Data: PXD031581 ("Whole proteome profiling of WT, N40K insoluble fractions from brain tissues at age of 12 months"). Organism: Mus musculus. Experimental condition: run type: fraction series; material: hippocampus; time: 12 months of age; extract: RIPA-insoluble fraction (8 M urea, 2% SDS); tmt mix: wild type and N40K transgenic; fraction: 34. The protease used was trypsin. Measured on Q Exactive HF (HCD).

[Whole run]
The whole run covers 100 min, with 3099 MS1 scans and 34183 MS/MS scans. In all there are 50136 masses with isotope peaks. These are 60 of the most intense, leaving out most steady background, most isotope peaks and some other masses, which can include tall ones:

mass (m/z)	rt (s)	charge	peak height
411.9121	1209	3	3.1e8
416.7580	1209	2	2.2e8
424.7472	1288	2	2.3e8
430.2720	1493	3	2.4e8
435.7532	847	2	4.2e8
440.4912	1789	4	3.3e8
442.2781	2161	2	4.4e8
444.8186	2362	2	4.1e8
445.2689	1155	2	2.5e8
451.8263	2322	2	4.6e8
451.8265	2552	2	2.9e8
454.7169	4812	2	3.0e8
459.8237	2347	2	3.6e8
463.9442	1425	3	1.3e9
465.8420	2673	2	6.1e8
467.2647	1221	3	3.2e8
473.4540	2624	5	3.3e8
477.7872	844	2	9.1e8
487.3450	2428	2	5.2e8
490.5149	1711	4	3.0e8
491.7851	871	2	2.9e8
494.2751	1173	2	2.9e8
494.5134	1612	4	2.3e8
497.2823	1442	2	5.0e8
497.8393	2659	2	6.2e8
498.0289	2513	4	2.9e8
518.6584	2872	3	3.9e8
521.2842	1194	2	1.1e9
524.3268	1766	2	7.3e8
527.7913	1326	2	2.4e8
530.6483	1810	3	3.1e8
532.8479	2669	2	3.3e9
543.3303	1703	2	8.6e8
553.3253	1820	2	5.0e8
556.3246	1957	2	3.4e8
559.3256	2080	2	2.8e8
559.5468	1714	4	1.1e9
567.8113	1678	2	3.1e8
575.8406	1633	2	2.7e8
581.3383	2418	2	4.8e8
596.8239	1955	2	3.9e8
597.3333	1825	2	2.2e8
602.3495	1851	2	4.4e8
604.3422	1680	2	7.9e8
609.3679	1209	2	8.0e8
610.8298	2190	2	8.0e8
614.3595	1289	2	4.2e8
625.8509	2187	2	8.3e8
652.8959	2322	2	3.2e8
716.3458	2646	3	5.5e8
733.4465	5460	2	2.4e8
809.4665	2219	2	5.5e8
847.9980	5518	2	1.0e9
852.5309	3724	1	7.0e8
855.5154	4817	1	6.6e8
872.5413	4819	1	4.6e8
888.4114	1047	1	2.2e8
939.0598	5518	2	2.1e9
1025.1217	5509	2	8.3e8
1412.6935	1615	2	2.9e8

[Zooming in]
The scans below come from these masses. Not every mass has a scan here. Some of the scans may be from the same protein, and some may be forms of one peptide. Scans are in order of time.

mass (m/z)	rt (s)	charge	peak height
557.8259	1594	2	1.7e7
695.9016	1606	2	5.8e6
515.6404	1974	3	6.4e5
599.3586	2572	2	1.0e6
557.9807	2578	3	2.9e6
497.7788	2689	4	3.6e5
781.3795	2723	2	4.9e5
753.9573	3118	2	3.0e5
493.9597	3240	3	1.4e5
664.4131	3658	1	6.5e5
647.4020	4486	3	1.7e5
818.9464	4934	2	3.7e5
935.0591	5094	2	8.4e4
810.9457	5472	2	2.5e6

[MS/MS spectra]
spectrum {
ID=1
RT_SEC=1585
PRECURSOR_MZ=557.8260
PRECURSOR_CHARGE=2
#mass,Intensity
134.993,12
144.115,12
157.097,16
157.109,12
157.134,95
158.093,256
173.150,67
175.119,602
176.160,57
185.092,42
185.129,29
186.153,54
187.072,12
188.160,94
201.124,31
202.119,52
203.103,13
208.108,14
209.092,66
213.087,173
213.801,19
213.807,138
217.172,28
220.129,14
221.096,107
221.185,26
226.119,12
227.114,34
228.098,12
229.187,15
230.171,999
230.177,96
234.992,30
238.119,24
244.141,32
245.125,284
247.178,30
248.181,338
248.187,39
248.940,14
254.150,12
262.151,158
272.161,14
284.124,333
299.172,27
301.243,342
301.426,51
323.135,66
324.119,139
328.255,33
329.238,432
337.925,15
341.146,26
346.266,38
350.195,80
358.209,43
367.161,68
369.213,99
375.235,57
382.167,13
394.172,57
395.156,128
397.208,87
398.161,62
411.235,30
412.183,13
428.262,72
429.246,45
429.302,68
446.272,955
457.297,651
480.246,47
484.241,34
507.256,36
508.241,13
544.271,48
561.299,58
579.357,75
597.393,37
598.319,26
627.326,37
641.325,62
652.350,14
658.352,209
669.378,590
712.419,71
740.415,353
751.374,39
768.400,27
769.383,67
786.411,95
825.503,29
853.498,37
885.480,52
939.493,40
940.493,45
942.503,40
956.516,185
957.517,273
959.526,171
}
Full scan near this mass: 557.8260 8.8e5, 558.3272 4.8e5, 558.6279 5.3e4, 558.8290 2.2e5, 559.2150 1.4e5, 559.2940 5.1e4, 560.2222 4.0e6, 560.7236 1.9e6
Explained peaks:
ion	m/z
y(1)	175.12
y(2)	262.15
y(3)	375.24
y(4)	446.27
y(5)	561.30
y(6)	658.35
y(7)	786.41
b(1)	329.24
b(2)	457.30
b(4)	669.38
b(5)	740.42
b(6)	853.50
y(1)-H2O	157.11
y(1)-NH3	158.09
y(2)-H2O	244.14
y(2)-NH3	245.13
y(3)-NH3	358.21
y(4)-H2O	428.26
y(4)-NH3	429.25
y(5)-NH3	544.27
y(6)-NH3	641.33
y(7)-H2O	768.40
y(7)-NH3	769.38
b(4)-NH3	652.35
a(1)	301.24
a(2)	429.30
a(5)	712.42
a(6)	825.50
AI-CO internal	157.13
PD-CO internal	185.09
AI internal	185.13
DA internal	187.07
IS internal	201.12
PD internal	213.09
QP internal	226.12
AIS-H2O internal	254.15
AIS internal	272.16
PDA internal	284.12
QPD internal	341.15
PDAI internal	397.21
QPDA internal	412.18
PDAIS internal	484.24
whole tag	230.17
Proposed peptide: [+229.1629]-VQPDAISR, 99%

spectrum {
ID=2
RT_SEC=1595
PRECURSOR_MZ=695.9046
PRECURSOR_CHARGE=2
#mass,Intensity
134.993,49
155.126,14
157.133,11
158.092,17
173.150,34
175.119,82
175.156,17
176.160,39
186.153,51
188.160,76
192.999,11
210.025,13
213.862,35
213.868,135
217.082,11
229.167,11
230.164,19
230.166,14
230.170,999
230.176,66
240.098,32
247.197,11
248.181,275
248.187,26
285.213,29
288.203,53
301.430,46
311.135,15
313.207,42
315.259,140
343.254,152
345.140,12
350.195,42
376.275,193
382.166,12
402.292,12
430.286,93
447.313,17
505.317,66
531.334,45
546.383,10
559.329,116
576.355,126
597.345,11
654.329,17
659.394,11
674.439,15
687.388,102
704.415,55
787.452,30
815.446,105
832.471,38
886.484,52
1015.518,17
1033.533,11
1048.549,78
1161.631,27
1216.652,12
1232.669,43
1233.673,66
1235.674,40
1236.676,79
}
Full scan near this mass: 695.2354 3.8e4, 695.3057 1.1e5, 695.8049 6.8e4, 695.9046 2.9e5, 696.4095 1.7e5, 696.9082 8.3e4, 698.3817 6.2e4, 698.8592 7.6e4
Explained peaks:
ion	m/z
y(1)	376.28
y(2)	505.32
y(3)	576.36
y(4)	704.42
y(5)	832.47
y(7)	1048.55
b(1)	343.25
b(2)	430.29
b(3)	559.33
b(4)	687.39
b(5)	815.45
b(6)	886.48
b(7)	1015.52
a(1)	315.26
a(2)	402.29
a(3)	531.33
a(4)	659.39
a(5)	787.45
SEQ internal	345.14
whole tag	230.17
Proposed peptide: [+229.1629]-ISEQQAEK[+229.1629], 99%

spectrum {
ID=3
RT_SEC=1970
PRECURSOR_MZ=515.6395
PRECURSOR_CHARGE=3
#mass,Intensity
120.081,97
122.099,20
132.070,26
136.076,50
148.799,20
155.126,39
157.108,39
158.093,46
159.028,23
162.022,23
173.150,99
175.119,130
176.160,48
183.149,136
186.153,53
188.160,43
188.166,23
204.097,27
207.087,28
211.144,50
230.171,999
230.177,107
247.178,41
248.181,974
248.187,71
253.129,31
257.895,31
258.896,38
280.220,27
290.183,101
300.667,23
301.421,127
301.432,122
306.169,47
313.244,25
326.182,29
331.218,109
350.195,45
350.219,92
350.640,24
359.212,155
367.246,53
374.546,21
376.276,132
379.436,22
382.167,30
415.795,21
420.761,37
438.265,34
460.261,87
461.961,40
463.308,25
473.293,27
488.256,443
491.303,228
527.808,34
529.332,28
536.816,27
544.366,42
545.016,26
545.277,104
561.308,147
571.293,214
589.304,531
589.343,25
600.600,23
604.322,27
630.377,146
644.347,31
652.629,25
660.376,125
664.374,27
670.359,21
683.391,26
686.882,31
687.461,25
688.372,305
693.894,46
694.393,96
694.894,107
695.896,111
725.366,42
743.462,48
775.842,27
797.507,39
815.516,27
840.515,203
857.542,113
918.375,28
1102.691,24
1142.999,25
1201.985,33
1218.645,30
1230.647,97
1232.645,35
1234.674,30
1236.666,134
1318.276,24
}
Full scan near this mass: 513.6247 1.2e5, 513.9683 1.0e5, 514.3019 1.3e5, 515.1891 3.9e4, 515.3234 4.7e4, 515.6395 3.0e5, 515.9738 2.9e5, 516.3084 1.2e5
Explained peaks:
ion	m/z
y(2)	491.30
y(5)	857.54
y(7)^2+	529.33
b(1)	359.21
b(2)	488.26
b(3)	589.30
b(4)	688.37
b(7)^2+	527.81
y(2)-H2O	473.29
y(3)-NH3	630.38
y(4)-NH3	743.46
y(5)-NH3	840.52
y(5)-NH3^2+	420.76
b(3)-H2O	571.29
b(4)-H2O	670.36
a(1)	331.22
a(2)	460.26
a(3)	561.31
a(4)	660.38
PLR internal	367.25
whole tag	230.17
Proposed peptide: [+229.1629]-EETVPLRK[+229.1629]D, 95%

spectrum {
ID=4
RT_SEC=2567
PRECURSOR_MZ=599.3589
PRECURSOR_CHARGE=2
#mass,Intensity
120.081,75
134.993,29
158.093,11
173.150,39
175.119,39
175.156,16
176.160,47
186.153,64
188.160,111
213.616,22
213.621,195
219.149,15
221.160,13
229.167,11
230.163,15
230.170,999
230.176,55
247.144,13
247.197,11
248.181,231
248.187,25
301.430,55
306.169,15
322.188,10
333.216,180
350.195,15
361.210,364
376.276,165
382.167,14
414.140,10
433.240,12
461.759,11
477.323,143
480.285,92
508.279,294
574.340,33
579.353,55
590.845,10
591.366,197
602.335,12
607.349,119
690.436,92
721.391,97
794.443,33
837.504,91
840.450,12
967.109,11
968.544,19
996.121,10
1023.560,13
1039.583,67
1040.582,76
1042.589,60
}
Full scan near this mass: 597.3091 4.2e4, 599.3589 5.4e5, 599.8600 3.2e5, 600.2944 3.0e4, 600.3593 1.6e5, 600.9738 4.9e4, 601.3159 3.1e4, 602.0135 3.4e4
Explained peaks:
ion	m/z
y(1)	376.28
y(2)	477.32
y(5)	690.44
y(6)	837.50
b(1)	361.21
b(2)	508.28
b(5)	721.39
a(1)	333.22
a(2)	480.29
p-NH3^2+	590.85
F immonium	120.08
whole tag	230.17
Proposed peptide: [+229.1629]-MFAAATK[+229.1629], 80%

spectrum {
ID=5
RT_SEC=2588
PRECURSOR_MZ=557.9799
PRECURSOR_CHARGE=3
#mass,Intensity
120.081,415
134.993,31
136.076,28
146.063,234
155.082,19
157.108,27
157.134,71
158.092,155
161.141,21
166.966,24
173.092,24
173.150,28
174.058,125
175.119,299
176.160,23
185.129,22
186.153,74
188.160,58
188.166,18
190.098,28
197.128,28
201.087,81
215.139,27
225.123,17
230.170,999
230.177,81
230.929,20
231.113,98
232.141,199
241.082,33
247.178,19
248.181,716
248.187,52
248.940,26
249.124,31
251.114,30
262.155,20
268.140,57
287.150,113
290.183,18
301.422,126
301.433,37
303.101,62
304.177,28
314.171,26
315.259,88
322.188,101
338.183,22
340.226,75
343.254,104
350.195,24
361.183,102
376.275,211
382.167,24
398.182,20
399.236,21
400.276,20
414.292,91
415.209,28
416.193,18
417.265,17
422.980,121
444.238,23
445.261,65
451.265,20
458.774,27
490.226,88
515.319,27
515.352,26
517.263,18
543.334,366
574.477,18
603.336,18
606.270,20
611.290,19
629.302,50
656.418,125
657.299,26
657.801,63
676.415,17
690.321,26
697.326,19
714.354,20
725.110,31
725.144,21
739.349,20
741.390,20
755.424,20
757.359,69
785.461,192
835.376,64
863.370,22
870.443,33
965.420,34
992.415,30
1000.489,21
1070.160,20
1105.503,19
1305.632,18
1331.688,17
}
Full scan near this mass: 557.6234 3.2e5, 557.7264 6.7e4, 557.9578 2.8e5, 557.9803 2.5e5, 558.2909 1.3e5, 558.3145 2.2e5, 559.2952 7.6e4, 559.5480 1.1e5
Explained peaks:
ion	m/z
y(1)	175.12
y(2)	232.14
y(3)	361.18
y(4)	490.23
y(7)^2+	444.24
b(1)	343.25
b(2)	414.29
b(3)	543.33
b(4)	656.42
b(5)	785.46
y(1)-H2O	157.11
y(1)-NH3	158.09
y(5)-NH3	629.30
y(6)-NH3	757.36
y(7)-NH3	870.44
a(1)	315.26
AEL internal	314.17
whole tag	230.17
Proposed peptide: [+229.1629]-IAELEIQREEGR, 99%

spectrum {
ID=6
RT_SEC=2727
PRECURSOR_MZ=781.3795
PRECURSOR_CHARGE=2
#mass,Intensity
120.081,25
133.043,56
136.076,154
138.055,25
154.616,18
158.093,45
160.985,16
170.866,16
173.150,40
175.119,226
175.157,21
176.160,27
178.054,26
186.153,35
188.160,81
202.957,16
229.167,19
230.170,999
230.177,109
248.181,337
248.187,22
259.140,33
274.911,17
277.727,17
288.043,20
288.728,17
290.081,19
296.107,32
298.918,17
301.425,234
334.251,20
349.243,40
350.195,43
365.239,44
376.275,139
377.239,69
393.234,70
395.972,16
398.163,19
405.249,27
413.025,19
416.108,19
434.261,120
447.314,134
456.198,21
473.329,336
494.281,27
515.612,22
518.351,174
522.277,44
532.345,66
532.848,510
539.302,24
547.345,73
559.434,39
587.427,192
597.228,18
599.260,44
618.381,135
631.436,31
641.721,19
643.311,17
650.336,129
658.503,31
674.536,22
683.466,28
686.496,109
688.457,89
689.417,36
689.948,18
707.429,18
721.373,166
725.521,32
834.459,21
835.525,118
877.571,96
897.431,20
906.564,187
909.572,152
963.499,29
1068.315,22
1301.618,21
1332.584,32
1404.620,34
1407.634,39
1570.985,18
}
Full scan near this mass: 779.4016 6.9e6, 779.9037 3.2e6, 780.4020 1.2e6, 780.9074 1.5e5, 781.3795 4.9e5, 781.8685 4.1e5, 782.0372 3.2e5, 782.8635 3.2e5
Explained peaks:
ion	m/z
y(1)	175.12
y(4)	599.26
b(1)	393.23
b(2)	522.28
b(3)	650.34
b(4)	721.37
b(5)	834.46
b(6)	963.50
y(1)-NH3	158.09
y(2)-NH3	259.14
a(1)	365.24
a(2)	494.28
C(cam) immonium	133.04
Y immonium	136.08
whole tag	230.17
Proposed peptide: [+229.1629]-YEQAIEC[+57.0215]YTR, 99%

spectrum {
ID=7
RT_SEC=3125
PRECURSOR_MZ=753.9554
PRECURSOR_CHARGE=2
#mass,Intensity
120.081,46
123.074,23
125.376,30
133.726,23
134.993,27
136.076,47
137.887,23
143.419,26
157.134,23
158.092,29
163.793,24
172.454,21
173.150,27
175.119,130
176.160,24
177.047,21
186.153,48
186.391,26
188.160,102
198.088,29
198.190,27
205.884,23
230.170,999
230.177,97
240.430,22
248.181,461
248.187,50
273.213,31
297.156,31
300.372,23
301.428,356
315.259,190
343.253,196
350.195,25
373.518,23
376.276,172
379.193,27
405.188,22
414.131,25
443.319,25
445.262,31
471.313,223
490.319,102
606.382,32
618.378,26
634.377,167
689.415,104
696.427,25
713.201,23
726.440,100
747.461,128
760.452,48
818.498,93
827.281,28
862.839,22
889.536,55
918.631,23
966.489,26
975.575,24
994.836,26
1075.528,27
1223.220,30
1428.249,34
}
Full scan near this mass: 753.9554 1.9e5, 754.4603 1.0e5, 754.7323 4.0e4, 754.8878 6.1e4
Explained peaks:
ion	m/z
y(1)	376.28
y(2)	490.32
y(3)	618.38
y(4)	689.42
y(5)	760.45
b(1)	343.25
b(2)	471.31
b(3)	634.38
b(4)	747.46
b(5)	818.50
b(6)	889.54
a(1)	315.26
a(2)	443.32
a(3)	606.38
Y immonium	136.08
whole tag	230.17
Proposed peptide: [+229.1629]-LQYLAAQNK[+229.1629], 99%

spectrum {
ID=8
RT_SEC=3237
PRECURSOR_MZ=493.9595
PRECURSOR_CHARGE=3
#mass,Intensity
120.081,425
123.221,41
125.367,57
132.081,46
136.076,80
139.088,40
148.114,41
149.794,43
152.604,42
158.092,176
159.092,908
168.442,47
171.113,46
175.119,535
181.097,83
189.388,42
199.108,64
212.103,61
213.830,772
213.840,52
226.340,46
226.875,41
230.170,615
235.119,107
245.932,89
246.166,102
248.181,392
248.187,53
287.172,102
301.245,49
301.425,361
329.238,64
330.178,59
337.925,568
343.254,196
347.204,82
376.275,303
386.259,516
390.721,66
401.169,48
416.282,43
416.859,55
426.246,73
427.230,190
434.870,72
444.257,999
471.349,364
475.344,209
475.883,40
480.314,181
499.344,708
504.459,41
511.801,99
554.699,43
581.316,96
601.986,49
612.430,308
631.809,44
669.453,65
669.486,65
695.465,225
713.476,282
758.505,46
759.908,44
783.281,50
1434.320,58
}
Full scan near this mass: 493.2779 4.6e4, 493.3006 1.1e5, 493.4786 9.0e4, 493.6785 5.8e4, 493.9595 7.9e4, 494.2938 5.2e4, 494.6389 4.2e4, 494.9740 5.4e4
Explained peaks:
ion	m/z
y(1)	175.12
y(3)	347.20
y(4)	444.26
y(5)	581.32
b(1)	329.24
b(2)	386.26
b(3)	499.34
b(4)	612.43
b(5)	713.48
y(1)-NH3	158.09
y(3)-NH3	330.18
y(4)-H2O	426.25
y(4)-NH3	427.23
b(5)-H2O	695.47
a(1)	301.25
a(3)	471.35
GI internal	171.11
PT-H2O internal	181.10
PT internal	199.11
HP internal	235.12
W immonium	159.09
whole tag	230.17
Proposed peptide: [+229.1629]-VGIITWHPTAR, 99%

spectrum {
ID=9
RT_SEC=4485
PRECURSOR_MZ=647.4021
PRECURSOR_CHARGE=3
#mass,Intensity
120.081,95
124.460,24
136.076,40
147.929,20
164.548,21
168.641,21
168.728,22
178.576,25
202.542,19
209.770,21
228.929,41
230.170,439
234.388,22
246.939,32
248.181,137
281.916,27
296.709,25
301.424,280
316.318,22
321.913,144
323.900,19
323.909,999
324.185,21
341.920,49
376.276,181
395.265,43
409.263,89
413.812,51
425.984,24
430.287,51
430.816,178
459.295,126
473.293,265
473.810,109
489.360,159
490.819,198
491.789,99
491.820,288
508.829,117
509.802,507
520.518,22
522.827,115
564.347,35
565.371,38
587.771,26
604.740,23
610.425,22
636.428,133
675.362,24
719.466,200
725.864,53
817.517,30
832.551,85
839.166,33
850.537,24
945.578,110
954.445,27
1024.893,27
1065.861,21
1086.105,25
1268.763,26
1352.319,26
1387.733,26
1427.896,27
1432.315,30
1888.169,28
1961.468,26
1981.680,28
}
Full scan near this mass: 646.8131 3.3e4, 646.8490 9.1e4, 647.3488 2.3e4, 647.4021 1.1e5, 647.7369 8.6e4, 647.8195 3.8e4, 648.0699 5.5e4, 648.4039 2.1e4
Explained peaks:
ion	m/z
y(1)	376.28
y(2)	489.36
y(3)	636.43
b(3)	817.52
b(3)^2+	409.26
b(4)	945.58
b(4)^2+	473.29
b(5)^2+	522.83
y(4)-CH4SO	719.47
y(5)-CH4SO	832.55
F immonium	120.08
whole tag	230.17
Proposed peptide: [+229.1629]-K[+229.1629]TEQVIM[+15.9949]FLK[+229.1629], 99%

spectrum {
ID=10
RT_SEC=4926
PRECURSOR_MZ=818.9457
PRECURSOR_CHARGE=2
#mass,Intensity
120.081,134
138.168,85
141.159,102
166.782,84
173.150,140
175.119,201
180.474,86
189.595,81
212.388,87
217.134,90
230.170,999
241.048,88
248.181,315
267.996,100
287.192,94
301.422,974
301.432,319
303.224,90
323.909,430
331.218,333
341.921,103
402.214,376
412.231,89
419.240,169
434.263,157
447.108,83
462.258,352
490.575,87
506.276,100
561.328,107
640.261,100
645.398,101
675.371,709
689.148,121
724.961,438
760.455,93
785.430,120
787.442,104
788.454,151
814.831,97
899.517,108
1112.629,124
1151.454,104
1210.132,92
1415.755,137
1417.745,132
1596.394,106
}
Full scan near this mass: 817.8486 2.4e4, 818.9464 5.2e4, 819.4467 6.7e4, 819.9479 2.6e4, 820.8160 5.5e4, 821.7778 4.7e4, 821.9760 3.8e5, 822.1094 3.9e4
Explained peaks:
ion	m/z
y(1)	175.12
y(3)	419.24
y(4)	506.28
b(1)	331.22
b(2)	462.26
b(3)	561.33
b(4)	675.37
b(5)	788.45
y(3)-NH3	402.21
y(7)-CH4SO	785.43
a(1)	303.22
a(2)	434.26
a(5)	760.46
F immonium	120.08
whole tag	230.17
Proposed peptide: [+229.1629]-TMVNLPVM[+15.9949]SPFR, 99%

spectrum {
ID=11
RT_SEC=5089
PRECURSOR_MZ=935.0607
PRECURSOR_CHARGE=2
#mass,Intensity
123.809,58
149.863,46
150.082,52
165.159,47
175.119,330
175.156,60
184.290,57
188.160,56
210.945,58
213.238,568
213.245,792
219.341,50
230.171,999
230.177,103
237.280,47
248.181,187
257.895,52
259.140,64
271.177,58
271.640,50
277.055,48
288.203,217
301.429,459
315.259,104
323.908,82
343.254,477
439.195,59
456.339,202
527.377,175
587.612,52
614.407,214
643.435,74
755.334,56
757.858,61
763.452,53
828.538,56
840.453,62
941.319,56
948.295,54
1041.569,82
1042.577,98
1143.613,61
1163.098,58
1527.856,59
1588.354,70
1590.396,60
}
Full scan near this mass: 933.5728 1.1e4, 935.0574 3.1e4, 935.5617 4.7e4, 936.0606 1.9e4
Explained peaks:
ion	m/z
y(1)	175.12
y(2)	288.20
y(10)	1041.57
b(1)	343.25
b(2)	456.34
b(3)	527.38
b(4)	614.41
b(6)	828.54
y(2)-NH3	271.18
y(8)-NH3	840.45
a(1)	315.26
whole tag	230.17
y(10) isotope	1042.58
Proposed peptide: [+229.1629]-LLASITPSPSGQSIIR, 85%

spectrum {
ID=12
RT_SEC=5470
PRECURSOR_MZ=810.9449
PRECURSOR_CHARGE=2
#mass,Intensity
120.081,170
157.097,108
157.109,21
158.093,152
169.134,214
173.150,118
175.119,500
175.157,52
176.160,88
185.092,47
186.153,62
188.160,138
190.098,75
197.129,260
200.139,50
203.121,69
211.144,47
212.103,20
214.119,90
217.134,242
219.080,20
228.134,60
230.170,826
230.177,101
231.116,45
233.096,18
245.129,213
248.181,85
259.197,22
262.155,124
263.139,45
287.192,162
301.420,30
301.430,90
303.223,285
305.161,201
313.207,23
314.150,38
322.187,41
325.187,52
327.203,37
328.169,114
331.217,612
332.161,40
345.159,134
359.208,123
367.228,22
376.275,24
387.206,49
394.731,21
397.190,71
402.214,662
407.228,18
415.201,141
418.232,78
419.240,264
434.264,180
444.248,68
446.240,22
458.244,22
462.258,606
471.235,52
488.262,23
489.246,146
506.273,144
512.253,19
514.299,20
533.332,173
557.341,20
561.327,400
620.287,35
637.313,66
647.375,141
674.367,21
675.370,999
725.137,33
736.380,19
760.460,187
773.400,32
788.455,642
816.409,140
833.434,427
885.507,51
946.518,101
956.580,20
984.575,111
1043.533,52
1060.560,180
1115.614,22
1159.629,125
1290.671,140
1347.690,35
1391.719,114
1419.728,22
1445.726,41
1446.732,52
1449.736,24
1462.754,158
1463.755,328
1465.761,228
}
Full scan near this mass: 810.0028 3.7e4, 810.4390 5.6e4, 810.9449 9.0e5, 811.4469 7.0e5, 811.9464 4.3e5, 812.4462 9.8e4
Against scan 10, this peptide measures about 16.00 Da lighter. The peaks in common include scan 10's b(1), b(2), b(3), b(4), b(5), y(1), y(3) and y(4).
Explained peaks:
ion	m/z
y(1)	175.12
y(2)	322.19
y(3)	419.24
y(4)	506.27
y(5)	637.31
y(6)	736.38
y(7)	833.43
y(8)	946.52
y(9)	1060.56
y(10)	1159.63
y(11)	1290.67
b(1)	331.22
b(2)	462.26
b(3)	561.33
b(4)	675.37
b(5)	788.46
b(6)	885.51
b(7)	984.58
b(8)	1115.61
y(1)-H2O	157.11
y(1)-NH3	158.09
y(2)-NH3	305.16
y(3)-NH3	402.21
y(4)-H2O	488.26
y(4)-NH3	489.25
y(5)-NH3	620.29
y(7)-NH3	816.41
y(9)-NH3	1043.53
b(2)-H2O	444.25
a(1)	303.22
a(2)	434.26
a(3)	533.33
a(4)	647.38
a(5)	760.46
a(7)	956.58
SP-CO internal	157.10
PV-CO internal	169.13
SP internal	185.09
PV internal	197.13
NL-CO internal	200.14
MV-CO internal	203.12
LP internal	211.14
VN internal	214.12
PF-CO internal	217.13
MS internal	219.08
NL internal	228.13
MV internal	231.12
PF internal	245.13
SPF-H2O internal	314.15
NLP internal	325.19
VNL internal	327.20
PVM internal	328.17
SPF internal	332.16
MVN internal	345.16
PVMS internal	415.20
MVNL internal	458.24
PVMSP internal	512.25
F immonium	120.08
whole tag	230.17
Proposed peptide: [+229.1629]-TMVNLPVMSPFR, 99%

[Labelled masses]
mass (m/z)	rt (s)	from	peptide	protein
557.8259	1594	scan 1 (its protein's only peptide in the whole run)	[+229.1629]-VQPDAISR	Sbf1 (rests on one peptide)
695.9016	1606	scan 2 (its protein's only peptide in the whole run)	[+229.1629]-ISEQQAEK[+229.1629]	Slc25a25 (or a close relative) (rests on one peptide)
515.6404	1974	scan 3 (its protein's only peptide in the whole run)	[+229.1629]-EETVPLRK[+229.1629]D	Psmb1 (rests on one peptide)
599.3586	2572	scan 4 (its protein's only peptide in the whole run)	[+229.1629]-MFAAATK[+229.1629] (uncertain)	Pjvk, if the peptide is right (rests on one peptide)
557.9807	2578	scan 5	[+229.1629]-IAELEIQREEGR	Evi5l
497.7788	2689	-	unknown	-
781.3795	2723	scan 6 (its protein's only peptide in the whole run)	[+229.1629]-YEQAIEC[+57.0215]YTR	Rpap3 (rests on one peptide)
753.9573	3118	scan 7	[+229.1629]-LQYLAAQNK[+229.1629]	Evi5l
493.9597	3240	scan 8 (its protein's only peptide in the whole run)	[+229.1629]-VGIITWHPTAR	Coro1b (rests on one peptide)
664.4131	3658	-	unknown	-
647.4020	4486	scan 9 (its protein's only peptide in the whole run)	[+229.1629]-K[+229.1629]TEQVIM[+15.9949]FLK[+229.1629]	Ppp6r2 (rests on one peptide)
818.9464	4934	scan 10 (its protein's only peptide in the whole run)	[+229.1629]-TMVNLPVM[+15.9949]SPFR	Itpka (rests on one peptide)
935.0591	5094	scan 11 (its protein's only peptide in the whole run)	[+229.1629]-LLASITPSPSGQSIIR	Spry3 (rests on one peptide)
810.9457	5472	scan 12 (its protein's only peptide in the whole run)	[+229.1629]-TMVNLPVMSPFR	Itpka (rests on one peptide)

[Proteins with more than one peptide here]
- Scans 5 and 7: 2 peptides of Ecotropic viral integration site 5 like (Evi5l, H3BKQ3). These scans cover residues 622-630 and 675-686 of its 808 residues.